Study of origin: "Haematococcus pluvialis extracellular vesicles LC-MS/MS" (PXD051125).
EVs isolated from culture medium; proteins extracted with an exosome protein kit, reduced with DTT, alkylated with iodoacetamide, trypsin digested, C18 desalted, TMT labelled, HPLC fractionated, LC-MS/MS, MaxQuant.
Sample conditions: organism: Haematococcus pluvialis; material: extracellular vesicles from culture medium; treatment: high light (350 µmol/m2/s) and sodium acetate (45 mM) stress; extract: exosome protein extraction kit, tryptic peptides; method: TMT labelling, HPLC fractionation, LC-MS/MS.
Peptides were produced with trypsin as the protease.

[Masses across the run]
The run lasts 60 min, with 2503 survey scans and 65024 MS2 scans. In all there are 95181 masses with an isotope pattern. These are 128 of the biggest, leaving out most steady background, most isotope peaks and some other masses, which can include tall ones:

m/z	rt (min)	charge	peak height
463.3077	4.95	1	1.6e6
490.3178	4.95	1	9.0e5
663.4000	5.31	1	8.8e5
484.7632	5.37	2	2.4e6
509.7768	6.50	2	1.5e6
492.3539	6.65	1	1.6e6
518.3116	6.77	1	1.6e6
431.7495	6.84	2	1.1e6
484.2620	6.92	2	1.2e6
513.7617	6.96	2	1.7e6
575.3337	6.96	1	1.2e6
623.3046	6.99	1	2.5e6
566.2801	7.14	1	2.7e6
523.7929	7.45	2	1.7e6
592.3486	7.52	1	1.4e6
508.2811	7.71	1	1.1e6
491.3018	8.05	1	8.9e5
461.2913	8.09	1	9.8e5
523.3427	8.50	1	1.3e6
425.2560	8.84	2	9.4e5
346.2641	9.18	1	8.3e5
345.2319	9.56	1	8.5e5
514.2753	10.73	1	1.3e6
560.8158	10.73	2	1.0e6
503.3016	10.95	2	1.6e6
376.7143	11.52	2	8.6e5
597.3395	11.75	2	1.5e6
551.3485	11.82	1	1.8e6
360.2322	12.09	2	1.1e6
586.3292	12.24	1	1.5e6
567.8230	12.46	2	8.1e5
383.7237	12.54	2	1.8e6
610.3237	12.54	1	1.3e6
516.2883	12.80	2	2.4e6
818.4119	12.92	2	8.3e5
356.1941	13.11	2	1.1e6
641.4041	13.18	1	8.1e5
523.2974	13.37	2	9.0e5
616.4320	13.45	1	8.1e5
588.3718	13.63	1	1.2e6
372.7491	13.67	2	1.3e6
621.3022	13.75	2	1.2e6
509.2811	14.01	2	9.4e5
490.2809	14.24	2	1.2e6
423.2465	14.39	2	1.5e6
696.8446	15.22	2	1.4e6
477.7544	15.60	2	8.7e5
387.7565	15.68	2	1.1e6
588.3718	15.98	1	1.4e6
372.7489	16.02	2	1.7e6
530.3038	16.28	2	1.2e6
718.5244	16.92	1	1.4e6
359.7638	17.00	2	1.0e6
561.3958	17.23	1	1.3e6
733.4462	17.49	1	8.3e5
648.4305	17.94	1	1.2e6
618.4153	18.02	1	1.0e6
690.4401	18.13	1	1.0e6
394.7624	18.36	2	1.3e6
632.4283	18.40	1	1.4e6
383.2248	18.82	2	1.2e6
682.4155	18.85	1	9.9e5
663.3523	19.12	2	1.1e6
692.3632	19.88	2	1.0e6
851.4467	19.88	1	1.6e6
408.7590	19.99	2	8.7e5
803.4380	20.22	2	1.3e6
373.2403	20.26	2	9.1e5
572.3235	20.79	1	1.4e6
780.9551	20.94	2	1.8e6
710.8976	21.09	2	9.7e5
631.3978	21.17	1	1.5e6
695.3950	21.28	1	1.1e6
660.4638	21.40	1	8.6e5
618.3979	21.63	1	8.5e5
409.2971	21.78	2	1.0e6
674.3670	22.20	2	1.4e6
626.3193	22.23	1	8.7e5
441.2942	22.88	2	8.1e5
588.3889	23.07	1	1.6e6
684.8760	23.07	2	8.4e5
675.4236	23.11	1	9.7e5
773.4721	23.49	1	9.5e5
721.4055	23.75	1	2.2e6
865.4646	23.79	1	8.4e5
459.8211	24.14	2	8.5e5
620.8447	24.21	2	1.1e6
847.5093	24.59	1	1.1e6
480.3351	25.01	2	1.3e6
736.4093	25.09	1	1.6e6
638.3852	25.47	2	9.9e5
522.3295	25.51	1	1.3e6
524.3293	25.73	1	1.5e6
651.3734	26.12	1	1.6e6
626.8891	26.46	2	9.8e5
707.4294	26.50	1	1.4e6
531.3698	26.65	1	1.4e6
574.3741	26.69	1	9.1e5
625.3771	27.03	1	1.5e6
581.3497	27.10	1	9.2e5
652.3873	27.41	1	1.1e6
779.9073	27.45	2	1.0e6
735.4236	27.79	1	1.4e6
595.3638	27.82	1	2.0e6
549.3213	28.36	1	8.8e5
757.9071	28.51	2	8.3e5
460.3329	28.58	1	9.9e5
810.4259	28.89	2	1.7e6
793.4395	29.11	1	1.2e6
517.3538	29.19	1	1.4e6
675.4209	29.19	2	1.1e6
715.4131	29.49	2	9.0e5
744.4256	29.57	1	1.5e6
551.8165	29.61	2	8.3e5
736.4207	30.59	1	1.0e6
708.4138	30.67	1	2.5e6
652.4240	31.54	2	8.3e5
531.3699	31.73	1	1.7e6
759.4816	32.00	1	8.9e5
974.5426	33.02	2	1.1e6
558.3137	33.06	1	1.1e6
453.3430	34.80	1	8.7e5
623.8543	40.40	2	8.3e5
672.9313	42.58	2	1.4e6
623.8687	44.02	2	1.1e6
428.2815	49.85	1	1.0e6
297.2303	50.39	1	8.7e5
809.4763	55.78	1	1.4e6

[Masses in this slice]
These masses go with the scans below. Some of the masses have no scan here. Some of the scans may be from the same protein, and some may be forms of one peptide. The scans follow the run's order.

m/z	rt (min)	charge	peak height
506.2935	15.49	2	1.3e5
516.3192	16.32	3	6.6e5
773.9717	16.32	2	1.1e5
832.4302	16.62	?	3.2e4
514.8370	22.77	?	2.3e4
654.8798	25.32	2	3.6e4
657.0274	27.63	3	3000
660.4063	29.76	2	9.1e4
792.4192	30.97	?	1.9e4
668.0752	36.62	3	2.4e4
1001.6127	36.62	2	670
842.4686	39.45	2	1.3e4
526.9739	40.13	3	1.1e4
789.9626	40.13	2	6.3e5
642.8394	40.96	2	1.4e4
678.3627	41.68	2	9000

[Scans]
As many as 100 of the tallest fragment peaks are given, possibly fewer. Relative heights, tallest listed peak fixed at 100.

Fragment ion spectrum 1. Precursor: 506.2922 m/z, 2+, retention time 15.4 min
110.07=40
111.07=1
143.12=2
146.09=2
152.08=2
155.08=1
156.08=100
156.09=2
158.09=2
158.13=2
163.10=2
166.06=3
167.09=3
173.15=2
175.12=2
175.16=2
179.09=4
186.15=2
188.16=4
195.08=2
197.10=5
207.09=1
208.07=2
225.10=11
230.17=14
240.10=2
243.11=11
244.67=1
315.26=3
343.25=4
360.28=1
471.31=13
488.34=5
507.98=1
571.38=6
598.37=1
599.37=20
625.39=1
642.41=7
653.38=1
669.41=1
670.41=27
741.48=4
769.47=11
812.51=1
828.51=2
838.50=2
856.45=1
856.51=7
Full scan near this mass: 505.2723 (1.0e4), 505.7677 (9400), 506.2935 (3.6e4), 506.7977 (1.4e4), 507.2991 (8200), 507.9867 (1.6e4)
Fragment assignments:
- y1, 156.08
- y2, 243.11
- b1, 343.25
- b2, 471.31
- b3, 599.37
- b4, 670.41
- b5, 769.47
- b6, 856.51
- y2-H2O, 225.10
- b4-NH3, 653.38
- b6-H2O, 838.50
- a1, 315.26
- a3, 571.38
- a4, 642.41
- a5, 741.48
- a6, 828.51
- imm. H, 110.07
- intact tag, 230.17
Best candidate: [+229.1629]-IQQAVSH (0.98)
Protein: BPI/LBP/CETP N-terminal domain protein (HaLaN_04885, A0A699YK95, Haematococcus lacustris)

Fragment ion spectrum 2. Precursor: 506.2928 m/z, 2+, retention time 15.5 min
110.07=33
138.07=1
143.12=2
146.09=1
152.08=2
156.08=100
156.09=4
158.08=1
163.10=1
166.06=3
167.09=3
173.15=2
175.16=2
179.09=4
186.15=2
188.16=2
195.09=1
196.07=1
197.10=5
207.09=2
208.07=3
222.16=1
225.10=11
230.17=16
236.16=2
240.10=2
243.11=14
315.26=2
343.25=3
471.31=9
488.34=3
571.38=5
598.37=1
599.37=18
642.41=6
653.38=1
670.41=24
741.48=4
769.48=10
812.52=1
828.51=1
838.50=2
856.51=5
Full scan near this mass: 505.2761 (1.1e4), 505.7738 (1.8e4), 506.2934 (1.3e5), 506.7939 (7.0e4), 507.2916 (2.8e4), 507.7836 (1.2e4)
Same precursor as scan 1 and at about the same time. The peaks in common include scan 1's b1, b2, b3, b4, b5, b6, y1 and y2.
Fragment assignments:
- y1, 156.08
- y2, 243.11
- b1, 343.25
- b2, 471.31
- b3, 599.37
- b4, 670.41
- b5, 769.48
- b6, 856.51
- y1-H2O, 138.07
- y2-H2O, 225.10
- b4-NH3, 653.38
- b6-H2O, 838.50
- a1, 315.26
- a3, 571.38
- a4, 642.41
- a5, 741.48
- a6, 828.51
- imm. H, 110.07
- intact tag, 230.17
Best candidate: [+229.1629]-IQQAVSH (0.99)
Protein: BPI/LBP/CETP N-terminal domain protein (HaLaN_04885, A0A699YK95, Haematococcus lacustris)

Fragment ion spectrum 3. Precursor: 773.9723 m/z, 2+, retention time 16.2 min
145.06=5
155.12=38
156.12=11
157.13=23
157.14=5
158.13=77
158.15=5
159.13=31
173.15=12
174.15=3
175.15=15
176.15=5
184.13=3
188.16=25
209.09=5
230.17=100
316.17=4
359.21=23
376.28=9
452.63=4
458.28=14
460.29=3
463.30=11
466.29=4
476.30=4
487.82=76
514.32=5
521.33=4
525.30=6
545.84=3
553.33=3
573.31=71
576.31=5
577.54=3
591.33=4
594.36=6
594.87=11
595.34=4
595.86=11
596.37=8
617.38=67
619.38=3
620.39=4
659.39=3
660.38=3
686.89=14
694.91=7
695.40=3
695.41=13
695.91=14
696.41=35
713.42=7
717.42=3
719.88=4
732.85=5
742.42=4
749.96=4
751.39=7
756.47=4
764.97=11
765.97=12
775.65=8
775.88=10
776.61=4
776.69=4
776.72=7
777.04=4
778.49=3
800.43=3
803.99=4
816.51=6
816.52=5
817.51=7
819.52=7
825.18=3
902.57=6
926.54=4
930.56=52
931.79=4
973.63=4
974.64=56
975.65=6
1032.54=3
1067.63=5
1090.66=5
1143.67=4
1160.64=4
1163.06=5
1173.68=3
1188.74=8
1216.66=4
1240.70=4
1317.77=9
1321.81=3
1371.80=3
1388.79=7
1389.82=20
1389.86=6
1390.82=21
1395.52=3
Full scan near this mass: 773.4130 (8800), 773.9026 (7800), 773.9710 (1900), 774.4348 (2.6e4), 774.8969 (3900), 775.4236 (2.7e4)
Fragment assignments:
- y1, 376.28
- y2, 463.30
- y4, 617.38
- y5, 974.64
- y5^2, 487.82
- y7, 1188.74
- y7^2, 594.87
- b1, 359.21
- b2, 458.28
- b3, 573.31
- b4, 930.56
- b5^2, 514.32
- b6-NH3, 1067.63
- a4, 902.57
- parent-H2O^2, 764.97
- intact tag, 230.17
Best candidate: [+229.1629]-EVDK[+229.1629]PGSK[+229.1629] (0.95)
Protein: Ribosomal protein L3 (HaLaN_24324, A0A6A0A2R5, Haematococcus lacustris)

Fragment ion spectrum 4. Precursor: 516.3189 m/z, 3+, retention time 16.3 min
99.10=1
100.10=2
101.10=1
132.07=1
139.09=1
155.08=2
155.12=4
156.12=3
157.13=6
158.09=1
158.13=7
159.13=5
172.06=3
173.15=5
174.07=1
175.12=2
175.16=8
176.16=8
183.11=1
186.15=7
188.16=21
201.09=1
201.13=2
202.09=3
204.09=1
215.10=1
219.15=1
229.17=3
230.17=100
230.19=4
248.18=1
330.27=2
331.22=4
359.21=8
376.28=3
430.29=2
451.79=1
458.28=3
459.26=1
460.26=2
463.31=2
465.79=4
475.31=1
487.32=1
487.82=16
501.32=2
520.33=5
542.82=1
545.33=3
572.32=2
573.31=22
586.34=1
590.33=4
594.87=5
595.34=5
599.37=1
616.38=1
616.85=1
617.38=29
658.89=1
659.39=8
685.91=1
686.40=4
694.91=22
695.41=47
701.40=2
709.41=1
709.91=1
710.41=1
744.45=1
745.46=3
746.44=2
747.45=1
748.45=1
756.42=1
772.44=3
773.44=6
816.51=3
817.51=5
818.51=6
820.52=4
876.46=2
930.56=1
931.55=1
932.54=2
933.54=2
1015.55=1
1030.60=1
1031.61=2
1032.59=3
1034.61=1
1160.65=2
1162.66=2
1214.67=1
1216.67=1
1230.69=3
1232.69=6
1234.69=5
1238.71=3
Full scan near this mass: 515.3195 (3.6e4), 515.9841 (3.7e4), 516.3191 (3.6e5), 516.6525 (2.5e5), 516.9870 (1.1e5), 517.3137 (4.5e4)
The same neutral mass as scan 3, at another charge and at about the same time. Shared peaks include that scan's b2, b3, b4, y1, y2, y4, y5^2 and y7^2.
Fragment assignments:
- y1, 376.28
- y2, 463.31
- y3, 520.33
- y4, 617.38
- y5^2, 487.82
- y6^2, 545.33
- y7^2, 594.87
- b1, 359.21
- b2, 458.28
- b3, 573.31
- b4, 930.56
- b4^2, 465.79
- b6^2, 542.82
- b7^2, 586.34
- y4-H2O, 599.37
- a1, 331.22
- a2, 430.29
- intact tag, 230.17
Best candidate: [+229.1629]-EVDK[+229.1629]PGSK[+229.1629] (0.99)
Protein: Ribosomal protein L3 (HaLaN_24324, A0A6A0A2R5, Haematococcus lacustris)

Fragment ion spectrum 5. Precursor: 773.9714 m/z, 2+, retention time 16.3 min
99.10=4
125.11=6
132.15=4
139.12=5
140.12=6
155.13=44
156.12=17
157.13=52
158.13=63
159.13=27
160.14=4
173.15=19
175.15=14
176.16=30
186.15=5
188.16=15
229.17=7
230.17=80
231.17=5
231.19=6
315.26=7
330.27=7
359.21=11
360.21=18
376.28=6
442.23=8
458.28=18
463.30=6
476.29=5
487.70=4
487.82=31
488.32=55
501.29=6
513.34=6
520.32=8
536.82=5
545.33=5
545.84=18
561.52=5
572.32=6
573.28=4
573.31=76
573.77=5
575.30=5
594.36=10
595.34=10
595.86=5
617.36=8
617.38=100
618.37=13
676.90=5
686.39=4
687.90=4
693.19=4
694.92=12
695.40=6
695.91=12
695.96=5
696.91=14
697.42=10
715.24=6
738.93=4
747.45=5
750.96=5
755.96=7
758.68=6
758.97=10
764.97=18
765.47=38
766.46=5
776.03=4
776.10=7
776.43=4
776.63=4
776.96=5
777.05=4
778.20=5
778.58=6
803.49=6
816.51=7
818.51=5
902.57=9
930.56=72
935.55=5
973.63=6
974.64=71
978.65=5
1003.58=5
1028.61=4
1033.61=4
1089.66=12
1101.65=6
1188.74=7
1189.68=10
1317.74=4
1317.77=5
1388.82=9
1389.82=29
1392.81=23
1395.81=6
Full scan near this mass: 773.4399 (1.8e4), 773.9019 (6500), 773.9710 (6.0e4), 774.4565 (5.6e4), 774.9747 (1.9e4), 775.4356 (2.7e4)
The same precursor as scan 3 and at about the same time. Shared peaks include scan 3's b3, b4, y1, y2, y4, y5, y5^2 and y7.
Fragment assignments:
- y1, 376.28
- y2, 463.30
- y3, 520.32
- y4, 617.38
- y5, 974.64
- y5^2, 487.82
- y6, 1089.66
- y6^2, 545.33
- y7, 1188.74
- b1, 359.21
- b2, 458.28
- b3, 573.31
- b4, 930.56
- y6-NH3^2, 536.82
- a4, 902.57
- parent-H2O^2, 764.97
- parent-NH3^2, 765.47
- intact tag, 230.17
Best candidate: [+229.1629]-EVDK[+229.1629]PGSK[+229.1629] (0.99)
Protein: Ribosomal protein L3 (HaLaN_24324, A0A6A0A2R5, Haematococcus lacustris)

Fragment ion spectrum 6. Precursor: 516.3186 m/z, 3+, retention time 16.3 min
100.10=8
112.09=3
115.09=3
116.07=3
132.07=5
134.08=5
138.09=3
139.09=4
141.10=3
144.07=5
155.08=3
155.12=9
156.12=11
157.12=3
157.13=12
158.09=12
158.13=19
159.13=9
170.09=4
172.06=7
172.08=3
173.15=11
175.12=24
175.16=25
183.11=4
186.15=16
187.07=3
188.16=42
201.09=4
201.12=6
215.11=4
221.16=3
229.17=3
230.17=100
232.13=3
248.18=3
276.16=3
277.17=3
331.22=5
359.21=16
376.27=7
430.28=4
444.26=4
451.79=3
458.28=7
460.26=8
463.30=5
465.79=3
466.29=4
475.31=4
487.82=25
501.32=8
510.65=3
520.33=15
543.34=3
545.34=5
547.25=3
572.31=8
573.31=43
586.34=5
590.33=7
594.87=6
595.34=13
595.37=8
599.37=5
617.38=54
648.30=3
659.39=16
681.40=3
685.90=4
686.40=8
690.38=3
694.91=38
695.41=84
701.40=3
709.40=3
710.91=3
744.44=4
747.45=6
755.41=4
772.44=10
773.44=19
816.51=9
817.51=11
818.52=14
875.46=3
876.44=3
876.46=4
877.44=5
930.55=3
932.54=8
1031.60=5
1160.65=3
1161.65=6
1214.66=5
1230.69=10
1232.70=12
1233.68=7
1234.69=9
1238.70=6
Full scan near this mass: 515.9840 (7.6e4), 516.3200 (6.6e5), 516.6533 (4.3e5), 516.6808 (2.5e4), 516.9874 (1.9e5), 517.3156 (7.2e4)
Same precursor as scan 4 and at about the same time. The peaks in common include scan 4's b7^2, y1, y2, y3, y4, y5^2, y6^2 and y7^2.
Fragment assignments:
- y1, 376.27
- y2, 463.30
- y3, 520.33
- y4, 617.38
- y5^2, 487.82
- y6^2, 545.34
- y7^2, 594.87
- b1, 359.21
- b2, 458.28
- b3, 573.31
- b4, 930.55
- b4^2, 465.79
- b7^2, 586.34
- y4-H2O, 599.37
- a1, 331.22
- a2, 430.28
- parent-NH3^3, 510.65
- intact tag, 230.17
- y7^2 iso1, 595.37
Best candidate: [+229.1629]-EVDK[+229.1629]PGSK[+229.1629] (0.99)
Protein: Ribosomal protein L3 (HaLaN_24324, A0A6A0A2R5, Haematococcus lacustris)

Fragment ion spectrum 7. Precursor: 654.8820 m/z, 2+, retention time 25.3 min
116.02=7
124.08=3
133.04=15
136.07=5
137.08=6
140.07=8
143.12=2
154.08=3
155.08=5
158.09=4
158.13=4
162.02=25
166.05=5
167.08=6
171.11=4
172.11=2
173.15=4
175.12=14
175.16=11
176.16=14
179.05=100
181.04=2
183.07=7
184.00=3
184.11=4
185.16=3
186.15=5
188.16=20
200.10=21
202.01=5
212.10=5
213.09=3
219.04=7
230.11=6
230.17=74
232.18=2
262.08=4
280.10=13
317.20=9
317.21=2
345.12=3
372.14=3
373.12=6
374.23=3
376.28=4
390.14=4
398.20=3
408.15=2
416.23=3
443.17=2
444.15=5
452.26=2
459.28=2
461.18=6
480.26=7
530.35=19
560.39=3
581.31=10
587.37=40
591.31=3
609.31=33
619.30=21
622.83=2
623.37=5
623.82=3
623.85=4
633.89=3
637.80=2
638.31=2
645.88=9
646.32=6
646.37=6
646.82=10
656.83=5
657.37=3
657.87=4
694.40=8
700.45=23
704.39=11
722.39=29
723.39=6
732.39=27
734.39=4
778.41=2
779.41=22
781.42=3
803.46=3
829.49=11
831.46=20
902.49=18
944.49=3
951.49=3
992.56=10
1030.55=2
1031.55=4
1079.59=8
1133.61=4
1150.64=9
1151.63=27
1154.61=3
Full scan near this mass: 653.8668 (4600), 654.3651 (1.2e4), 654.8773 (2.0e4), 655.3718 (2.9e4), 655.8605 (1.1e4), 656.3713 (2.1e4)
Fragment assignments:
- y1, 376.28
- y3, 530.35
- y4, 587.37
- y5, 700.45
- y6, 829.49
- y7, 992.56
- b1, 317.20
- b2, 480.26
- b3, 609.31
- b4, 722.39
- b5, 779.41
- b4-H2O, 704.39
- a3, 581.31
- a4, 694.40
- parent-H2O^2, 645.88
- parent-NH3^2, 646.37
- int. GPG, 212.10
- imm. Y, 136.07
- intact tag, 230.17
Best candidate: [+229.1629]-SYEIGPGK[+229.1629] (0.98)
Protein: Malonyl coenzyme A acyl carrier protein transacylase (G9B656, Haematococcus lacustris)

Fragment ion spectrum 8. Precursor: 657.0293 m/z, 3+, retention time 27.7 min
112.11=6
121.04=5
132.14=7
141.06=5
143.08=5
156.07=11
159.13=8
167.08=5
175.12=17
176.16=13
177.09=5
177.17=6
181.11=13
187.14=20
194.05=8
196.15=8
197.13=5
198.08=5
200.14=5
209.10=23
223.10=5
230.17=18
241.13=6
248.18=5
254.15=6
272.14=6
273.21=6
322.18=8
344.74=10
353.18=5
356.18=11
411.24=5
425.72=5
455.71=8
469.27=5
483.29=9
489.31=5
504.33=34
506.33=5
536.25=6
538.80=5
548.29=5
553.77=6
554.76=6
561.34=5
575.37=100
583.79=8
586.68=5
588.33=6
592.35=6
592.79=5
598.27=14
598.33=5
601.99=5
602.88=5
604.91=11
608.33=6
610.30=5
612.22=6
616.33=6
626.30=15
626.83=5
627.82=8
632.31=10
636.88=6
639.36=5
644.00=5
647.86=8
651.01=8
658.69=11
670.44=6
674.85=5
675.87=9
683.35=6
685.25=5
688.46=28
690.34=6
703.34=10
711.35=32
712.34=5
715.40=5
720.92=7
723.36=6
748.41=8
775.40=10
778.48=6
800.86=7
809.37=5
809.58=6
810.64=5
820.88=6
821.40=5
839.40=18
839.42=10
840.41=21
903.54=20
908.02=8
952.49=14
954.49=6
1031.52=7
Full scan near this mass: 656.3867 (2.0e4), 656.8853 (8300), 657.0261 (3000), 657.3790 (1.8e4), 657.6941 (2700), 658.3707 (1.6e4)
Fragment assignments:
- y2, 504.33
- y3, 575.37
- y4, 688.46
- y4^2, 344.74
- y7, 903.54
- b2, 209.10
- b3, 322.18
- b5, 598.27
- b6, 711.35
- b6^2, 356.18
- b7, 839.40
- b8, 952.49
- y4-H2O, 670.44
- b7-H2O, 821.40
- b10-NH3^2, 553.77
- b12-H2O^2, 632.31
- a2, 181.11
- a6, 683.35
- int. IQIN, 469.27
- intact tag, 230.17
Best candidate: AHLM[+15.9949]EIQINGGTIAQK[+229.1629] (0.99)
Protein: Ribosomal protein L3 (HaLaN_24324, A0A6A0A2R5, Haematococcus lacustris)

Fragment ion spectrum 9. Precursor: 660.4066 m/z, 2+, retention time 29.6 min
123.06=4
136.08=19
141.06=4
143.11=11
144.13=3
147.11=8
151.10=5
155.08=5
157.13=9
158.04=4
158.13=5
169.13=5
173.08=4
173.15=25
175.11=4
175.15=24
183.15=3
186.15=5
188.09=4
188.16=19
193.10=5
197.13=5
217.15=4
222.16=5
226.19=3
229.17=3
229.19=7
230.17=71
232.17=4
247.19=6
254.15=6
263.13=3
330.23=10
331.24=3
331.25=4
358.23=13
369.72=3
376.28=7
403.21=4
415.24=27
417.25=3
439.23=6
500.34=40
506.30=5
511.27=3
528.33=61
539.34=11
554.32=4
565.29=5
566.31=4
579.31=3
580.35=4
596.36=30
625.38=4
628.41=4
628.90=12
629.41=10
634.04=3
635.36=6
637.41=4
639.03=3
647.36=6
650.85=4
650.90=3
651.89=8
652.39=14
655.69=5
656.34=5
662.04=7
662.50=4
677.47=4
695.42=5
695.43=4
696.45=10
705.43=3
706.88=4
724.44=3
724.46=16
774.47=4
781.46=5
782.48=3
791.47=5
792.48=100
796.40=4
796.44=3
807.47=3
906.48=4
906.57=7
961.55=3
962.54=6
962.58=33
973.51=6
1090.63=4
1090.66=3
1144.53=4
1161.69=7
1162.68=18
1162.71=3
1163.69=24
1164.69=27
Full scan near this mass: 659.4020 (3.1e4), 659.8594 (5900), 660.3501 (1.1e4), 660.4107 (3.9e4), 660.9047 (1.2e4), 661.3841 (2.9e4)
Fragment assignments:
- y1, 376.28
- y2, 539.34
- y3, 596.36
- y4, 695.43
- y5, 792.48
- y7, 962.58
- b1, 358.23
- b2, 415.24
- b3, 528.33
- b4, 625.38
- b5, 724.46
- b6, 781.46
- a1, 330.23
- a3, 500.34
- parent-NH3^2, 651.89
- int. PV-CO, 169.13
- int. PV, 197.13
- int. PVG, 254.15
- imm. Y, 136.08
- intact tag, 230.17
Best candidate: [+229.1629]-QGLPVGYK[+229.1629] (0.99)
Protein: Peptidyl-prolyl cis-trans isomerase (HaLaN_29322, A0A6A0AC73, Haematococcus lacustris)

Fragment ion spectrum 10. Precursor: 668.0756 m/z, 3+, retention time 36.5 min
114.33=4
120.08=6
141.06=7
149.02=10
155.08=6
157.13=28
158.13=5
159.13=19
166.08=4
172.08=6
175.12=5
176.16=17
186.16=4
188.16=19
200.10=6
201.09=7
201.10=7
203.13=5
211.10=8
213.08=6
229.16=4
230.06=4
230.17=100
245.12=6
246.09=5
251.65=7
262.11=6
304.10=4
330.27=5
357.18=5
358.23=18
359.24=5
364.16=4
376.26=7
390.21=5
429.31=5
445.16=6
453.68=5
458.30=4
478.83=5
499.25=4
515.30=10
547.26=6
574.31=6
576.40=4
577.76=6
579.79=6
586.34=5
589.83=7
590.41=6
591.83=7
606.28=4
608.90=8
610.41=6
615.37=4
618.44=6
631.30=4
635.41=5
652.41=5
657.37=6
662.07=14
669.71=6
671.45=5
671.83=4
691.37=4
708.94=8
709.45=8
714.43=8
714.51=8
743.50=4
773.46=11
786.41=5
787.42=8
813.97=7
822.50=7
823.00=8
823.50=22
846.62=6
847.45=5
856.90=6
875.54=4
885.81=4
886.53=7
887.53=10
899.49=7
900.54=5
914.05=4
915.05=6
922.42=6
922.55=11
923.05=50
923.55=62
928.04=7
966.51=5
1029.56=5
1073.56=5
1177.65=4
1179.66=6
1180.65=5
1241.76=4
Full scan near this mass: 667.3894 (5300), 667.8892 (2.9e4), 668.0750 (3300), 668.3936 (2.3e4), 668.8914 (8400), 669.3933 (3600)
Fragment assignments:
- y3, 846.62
- y6^2, 608.90
- y8^2, 708.94
- y9^2, 773.46
- y10^2, 823.00
- b1, 358.23
- b3, 586.34
- b4, 657.37
- b5, 786.41
- b6, 899.49
- b10^2, 813.97
- a2, 429.31
- parent-H2O^3, 662.07
- intact tag, 230.17
Best candidate: [+229.1629]-QVEAELEQLK[+229.1629]K[+229.1629] (0.90)
Protein: Ribosomal protein L3 (HaLaN_24324, A0A6A0A2R5, Haematococcus lacustris)

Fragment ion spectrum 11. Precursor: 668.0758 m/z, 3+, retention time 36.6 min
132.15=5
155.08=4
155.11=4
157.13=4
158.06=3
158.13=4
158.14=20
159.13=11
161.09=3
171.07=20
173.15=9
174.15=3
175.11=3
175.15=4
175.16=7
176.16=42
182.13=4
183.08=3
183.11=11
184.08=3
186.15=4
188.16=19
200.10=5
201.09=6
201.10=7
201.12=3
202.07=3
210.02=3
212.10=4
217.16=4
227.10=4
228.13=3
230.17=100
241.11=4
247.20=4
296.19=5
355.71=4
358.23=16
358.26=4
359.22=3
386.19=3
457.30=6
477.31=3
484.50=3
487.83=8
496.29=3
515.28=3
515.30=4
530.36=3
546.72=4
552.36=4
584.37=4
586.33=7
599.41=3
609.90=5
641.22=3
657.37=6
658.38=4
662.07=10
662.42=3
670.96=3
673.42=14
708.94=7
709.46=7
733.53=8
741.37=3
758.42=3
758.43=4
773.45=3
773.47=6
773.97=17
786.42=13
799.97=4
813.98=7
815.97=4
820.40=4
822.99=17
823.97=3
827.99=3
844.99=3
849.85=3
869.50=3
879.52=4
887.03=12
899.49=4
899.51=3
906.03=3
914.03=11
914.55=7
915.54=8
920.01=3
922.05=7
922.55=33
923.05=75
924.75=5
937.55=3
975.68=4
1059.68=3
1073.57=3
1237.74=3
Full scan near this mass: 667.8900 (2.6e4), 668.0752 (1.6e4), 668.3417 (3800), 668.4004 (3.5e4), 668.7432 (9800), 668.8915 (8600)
Same precursor as scan 10 and at about the same time. The peaks in common include scan 10's b3, b4, b5, b6, b10^2, y8^2, y9^2 and y10^2.
Fragment assignments:
- y2, 733.53
- y4^2, 487.83
- y5^2, 552.36
- y7^2, 673.42
- y8^2, 708.94
- y9^2, 773.47
- y10^2, 822.99
- b1, 358.23
- b2, 457.30
- b3, 586.33
- b4, 657.37
- b5, 786.42
- b6, 899.49
- b10^2, 813.98
- a5, 758.42
- parent-H2O^3, 662.07
- intact tag, 230.17
Best candidate: [+229.1629]-QVEAELEQLK[+229.1629]K[+229.1629] (0.99)
Protein: Ribosomal protein L3 (HaLaN_24324, A0A6A0A2R5, Haematococcus lacustris)

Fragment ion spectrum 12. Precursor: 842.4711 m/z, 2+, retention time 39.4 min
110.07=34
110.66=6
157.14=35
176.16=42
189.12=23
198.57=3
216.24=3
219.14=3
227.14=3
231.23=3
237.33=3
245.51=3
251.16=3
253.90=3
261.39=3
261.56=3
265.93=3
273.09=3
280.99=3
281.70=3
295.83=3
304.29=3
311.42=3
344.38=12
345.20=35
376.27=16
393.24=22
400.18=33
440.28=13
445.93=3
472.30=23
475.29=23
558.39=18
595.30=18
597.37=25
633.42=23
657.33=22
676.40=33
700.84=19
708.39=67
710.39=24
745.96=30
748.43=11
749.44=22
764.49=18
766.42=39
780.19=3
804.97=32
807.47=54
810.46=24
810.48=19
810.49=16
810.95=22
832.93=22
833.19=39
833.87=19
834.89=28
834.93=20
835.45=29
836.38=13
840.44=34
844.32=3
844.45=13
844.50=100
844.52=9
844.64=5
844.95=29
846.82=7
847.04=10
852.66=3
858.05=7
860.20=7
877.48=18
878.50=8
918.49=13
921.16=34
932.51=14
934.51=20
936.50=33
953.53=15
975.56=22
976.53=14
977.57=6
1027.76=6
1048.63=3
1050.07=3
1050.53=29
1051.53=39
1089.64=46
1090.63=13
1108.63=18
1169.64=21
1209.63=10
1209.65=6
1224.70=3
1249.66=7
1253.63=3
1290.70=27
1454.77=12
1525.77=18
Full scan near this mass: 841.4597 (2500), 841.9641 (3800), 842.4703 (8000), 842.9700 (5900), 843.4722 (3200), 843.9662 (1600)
Fragment assignments:
- y1, 376.27
- y4, 633.42
- y5, 748.43
- y6, 877.48
- y8, 1089.64
- b1, 393.24
- b3, 595.30
- b4, 708.39
- b5, 807.47
- b6, 936.50
- b7, 1051.53
- y3-H2O, 558.39
- b6-H2O, 918.49
Best candidate: [+229.1629]-YAMLVEDGTVK[+229.1629] (0.65)
Protein: Glutaredoxin-dependent peroxiredoxin (HaLaN_01255, A0A699YFH4, Haematococcus lacustris), if the peptide is right

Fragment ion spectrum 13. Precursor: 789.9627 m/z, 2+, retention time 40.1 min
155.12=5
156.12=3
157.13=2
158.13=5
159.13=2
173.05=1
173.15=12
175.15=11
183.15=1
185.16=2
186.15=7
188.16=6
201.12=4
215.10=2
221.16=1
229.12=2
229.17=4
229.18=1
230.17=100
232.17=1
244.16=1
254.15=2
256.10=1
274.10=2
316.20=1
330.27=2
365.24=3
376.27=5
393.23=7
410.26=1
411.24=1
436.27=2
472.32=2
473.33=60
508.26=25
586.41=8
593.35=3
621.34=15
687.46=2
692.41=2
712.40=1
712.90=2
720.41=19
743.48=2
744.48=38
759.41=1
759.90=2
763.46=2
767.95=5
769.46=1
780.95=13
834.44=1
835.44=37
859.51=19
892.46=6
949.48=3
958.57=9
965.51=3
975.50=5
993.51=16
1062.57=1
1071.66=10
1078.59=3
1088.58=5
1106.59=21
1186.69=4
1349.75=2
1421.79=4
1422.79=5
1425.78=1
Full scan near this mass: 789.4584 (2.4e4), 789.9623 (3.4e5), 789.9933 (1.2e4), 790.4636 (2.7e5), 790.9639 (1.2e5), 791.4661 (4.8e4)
Fragment assignments:
- y1, 376.27
- y2, 473.33
- y3, 586.41
- y4, 687.46
- y5, 744.48
- y6, 859.51
- y7, 958.57
- y8, 1071.66
- y9, 1186.69
- b1, 393.23
- b2, 508.26
- b3, 621.34
- b4, 720.41
- b5, 835.44
- b6, 892.46
- b7, 993.51
- b8, 1106.59
- b7-H2O, 975.50
- b8-H2O, 1088.58
- a1, 365.24
- a3, 593.35
- a4, 692.41
- a7, 965.51
- a8, 1078.59
- parent-H2O^2, 780.95
- int. DG, 173.05
- int. DL-CO, 201.12
- int. VD, 215.10
- int. DL, 229.12
- int. DGT, 274.10
- intact tag, 230.17
Best candidate: [+229.1629]-YDLVDGTIPK[+229.1629] (0.99)
Protein: BPI/LBP/CETP N-terminal domain protein (HaLaN_04885, A0A699YK95, Haematococcus lacustris)

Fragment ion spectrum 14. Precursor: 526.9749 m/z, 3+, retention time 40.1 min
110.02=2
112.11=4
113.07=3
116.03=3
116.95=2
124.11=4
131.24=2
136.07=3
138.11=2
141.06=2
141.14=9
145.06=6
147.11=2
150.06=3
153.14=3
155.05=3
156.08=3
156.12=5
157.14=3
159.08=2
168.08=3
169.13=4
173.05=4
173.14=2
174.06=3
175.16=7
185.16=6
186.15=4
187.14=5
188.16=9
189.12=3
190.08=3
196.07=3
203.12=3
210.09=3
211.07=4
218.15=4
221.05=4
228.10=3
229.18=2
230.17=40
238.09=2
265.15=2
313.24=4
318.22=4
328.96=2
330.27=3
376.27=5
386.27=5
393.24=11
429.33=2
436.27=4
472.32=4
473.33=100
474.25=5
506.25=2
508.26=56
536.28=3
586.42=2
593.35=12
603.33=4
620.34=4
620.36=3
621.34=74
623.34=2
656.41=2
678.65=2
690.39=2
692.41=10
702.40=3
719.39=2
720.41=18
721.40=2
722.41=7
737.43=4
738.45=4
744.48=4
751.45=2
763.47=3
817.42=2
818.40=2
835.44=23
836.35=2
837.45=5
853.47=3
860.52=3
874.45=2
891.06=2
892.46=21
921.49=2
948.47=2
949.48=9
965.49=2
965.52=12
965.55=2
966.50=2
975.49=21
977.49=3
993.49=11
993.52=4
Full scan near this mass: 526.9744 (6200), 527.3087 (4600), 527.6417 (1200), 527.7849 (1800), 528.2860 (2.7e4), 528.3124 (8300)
Same neutral mass as scan 13, at another charge and at about the same time. Shared peaks include that scan's b4, b5, b6, b7, y1, y2, y3 and y5.
Fragment assignments:
- y1, 376.27
- y2, 473.33
- y3, 586.42
- y5, 744.48
- b1, 393.24
- b2, 508.26
- b3, 621.34
- b4, 720.41
- b5, 835.44
- b6, 892.46
- b7, 993.52
- b3-H2O, 603.33
- b4-H2O, 702.40
- b5-H2O, 817.42
- b6-H2O, 874.45
- b7-H2O, 975.49
- a3, 593.35
- a4, 692.41
- int. GT-H2O, 141.06
- int. DG-CO, 145.06
- int. GT, 159.08
- int. DG, 173.05
- imm. Y, 136.07
- intact tag, 230.17
Best candidate: [+229.1629]-YDLVDGTIPK[+229.1629] (0.99)
Protein: BPI/LBP/CETP N-terminal domain protein (HaLaN_04885, A0A699YK95, Haematococcus lacustris)

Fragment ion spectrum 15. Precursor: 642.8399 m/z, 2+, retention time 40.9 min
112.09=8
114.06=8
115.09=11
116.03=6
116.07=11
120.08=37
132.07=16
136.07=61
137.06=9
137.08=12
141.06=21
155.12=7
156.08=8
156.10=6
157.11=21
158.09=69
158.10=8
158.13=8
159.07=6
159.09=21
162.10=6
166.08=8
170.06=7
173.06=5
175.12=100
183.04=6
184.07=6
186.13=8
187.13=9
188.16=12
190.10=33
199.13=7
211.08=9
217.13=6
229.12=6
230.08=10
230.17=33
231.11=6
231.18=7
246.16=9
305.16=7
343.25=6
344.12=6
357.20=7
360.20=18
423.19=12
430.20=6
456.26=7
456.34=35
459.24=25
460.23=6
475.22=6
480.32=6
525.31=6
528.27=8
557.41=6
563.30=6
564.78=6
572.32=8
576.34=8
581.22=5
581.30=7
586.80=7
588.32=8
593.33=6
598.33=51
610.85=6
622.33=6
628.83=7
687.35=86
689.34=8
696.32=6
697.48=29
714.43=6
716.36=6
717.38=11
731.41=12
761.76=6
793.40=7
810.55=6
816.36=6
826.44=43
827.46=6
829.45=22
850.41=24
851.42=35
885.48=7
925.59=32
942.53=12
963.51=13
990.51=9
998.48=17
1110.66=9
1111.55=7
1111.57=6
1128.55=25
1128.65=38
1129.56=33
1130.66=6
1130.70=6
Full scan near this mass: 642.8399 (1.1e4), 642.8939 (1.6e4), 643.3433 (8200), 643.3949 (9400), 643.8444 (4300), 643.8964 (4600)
Fragment assignments:
- y1, 175.12
- y4, 598.33
- y6, 826.44
- y8, 998.48
- b3, 459.24
- b4, 572.32
- b5, 687.35
- b6, 850.41
- b7, 963.51
- y1-H2O, 157.11
- y1-NH3, 158.09
- y2-NH3, 305.16
- y4-NH3, 581.30
- imm. R-NH3, 112.09
- imm. F, 120.08
- imm. Y, 136.07
- intact tag, 230.17
- imm. Y iso1, 137.08
Best candidate: [+229.1629]-GGDIDYLFR (0.99)
Protein: BPI/LBP/CETP N-terminal domain protein (HaLaN_04885, A0A699YK95, Haematococcus lacustris)

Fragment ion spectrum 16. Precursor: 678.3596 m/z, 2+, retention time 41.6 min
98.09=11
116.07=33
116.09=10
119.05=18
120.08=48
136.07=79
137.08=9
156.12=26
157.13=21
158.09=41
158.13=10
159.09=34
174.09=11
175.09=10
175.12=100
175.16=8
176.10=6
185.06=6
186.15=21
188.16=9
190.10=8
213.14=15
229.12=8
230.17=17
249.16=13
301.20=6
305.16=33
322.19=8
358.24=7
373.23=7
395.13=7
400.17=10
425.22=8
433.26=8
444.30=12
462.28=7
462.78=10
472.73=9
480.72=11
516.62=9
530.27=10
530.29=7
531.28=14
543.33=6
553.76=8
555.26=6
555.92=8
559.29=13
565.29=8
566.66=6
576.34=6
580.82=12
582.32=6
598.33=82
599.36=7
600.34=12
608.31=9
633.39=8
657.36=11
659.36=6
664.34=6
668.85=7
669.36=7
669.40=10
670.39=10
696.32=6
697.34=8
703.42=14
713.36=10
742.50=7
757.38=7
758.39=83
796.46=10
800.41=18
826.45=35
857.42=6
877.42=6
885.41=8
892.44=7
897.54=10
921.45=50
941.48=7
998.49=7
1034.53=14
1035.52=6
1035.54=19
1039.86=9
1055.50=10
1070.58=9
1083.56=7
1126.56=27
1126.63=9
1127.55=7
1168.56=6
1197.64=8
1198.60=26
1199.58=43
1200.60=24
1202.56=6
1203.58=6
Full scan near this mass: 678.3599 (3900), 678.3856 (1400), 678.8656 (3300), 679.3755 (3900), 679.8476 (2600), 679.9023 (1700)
Compared with scan 15, this peptide measures about 71.04 Da heavier. The peaks in common include scan 15's y1, y4, y6 and y8. Moved by the same mass: scan 15's b3 to 530.27 (b4 here), b5 to 758.39 (b6 here), b6 to 921.45 (b7 here), b7 to 1034.53 (b8 here).
Fragment assignments:
- y1, 175.12
- y2, 322.19
- y4, 598.33
- y5, 713.36
- y6, 826.45
- y7, 941.48
- y8, 998.49
- y9, 1055.50
- b1, 301.20
- b4, 530.27
- b6, 758.39
- b7, 921.45
- b8, 1034.53
- y1-NH3, 158.09
- y2-NH3, 305.16
- y5-NH3, 696.32
- parent-H2O^2, 669.36
- imm. F, 120.08
- imm. Y, 136.07
- intact tag, 230.17
Best candidate: [+229.1629]-AGGDIDYLFR (0.99)
Protein: BPI/LBP/CETP N-terminal domain protein (HaLaN_04885, A0A699YK95, Haematococcus lacustris)

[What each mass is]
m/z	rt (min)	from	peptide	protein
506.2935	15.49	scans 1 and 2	[+229.1629]-IQQAVSH	BPI/LBP/CETP N-terminal domain protein (A0A699YK95)
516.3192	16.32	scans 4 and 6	[+229.1629]-EVDK[+229.1629]PGSK[+229.1629]	Ribosomal protein L3 (A0A6A0A2R5)
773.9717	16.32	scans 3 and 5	[+229.1629]-EVDK[+229.1629]PGSK[+229.1629]	Ribosomal protein L3 (A0A6A0A2R5)
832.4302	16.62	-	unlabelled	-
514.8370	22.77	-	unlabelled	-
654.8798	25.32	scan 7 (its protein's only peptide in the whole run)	[+229.1629]-SYEIGPGK[+229.1629]	Malonyl coenzyme A acyl carrier protein transacylase (G9B656) (rests on one peptide)
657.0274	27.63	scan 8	AHLM[+15.9949]EIQINGGTIAQK[+229.1629]	Ribosomal protein L3 (A0A6A0A2R5)
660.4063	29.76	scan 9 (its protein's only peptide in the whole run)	[+229.1629]-QGLPVGYK[+229.1629]	Peptidyl-prolyl cis-trans isomerase (A0A6A0AC73) (rests on one peptide)
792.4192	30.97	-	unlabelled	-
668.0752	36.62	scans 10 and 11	[+229.1629]-QVEAELEQLK[+229.1629]K[+229.1629]	Ribosomal protein L3 (A0A6A0A2R5)
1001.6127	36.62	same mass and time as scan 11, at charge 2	[+229.1629]-QVEAELEQLK[+229.1629]K[+229.1629]	Ribosomal protein L3 (A0A6A0A2R5)
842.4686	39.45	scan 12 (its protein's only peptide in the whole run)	[+229.1629]-YAMLVEDGTVK[+229.1629] (uncertain)	Glutaredoxin-dependent peroxiredoxin (A0A699YFH4), if the peptide is right (rests on one peptide)
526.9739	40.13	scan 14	[+229.1629]-YDLVDGTIPK[+229.1629]	BPI/LBP/CETP N-terminal domain protein (A0A699YK95)
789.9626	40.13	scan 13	[+229.1629]-YDLVDGTIPK[+229.1629]	BPI/LBP/CETP N-terminal domain protein (A0A699YK95)
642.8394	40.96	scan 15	[+229.1629]-GGDIDYLFR	BPI/LBP/CETP N-terminal domain protein (A0A699YK95)
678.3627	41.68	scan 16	[+229.1629]-AGGDIDYLFR	BPI/LBP/CETP N-terminal domain protein (A0A699YK95)

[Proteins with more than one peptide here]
- Scans 1, 2, 13, 14, 15 and 16: 4 peptides of BPI/LBP/CETP N-terminal domain protein (HaLaN_04885, A0A699YK95, Haematococcus lacustris). These scans cover residues 147-156, 204-210 and 324-333 of its 445 residues.
- Scans 3, 4, 5, 6, 8, 10 and 11: 3 peptides of Ribosomal protein L3 (HaLaN_24324, A0A6A0A2R5, Haematococcus lacustris). These scans cover residues 59-66, 143-153 and 176-191 of its 386 residues.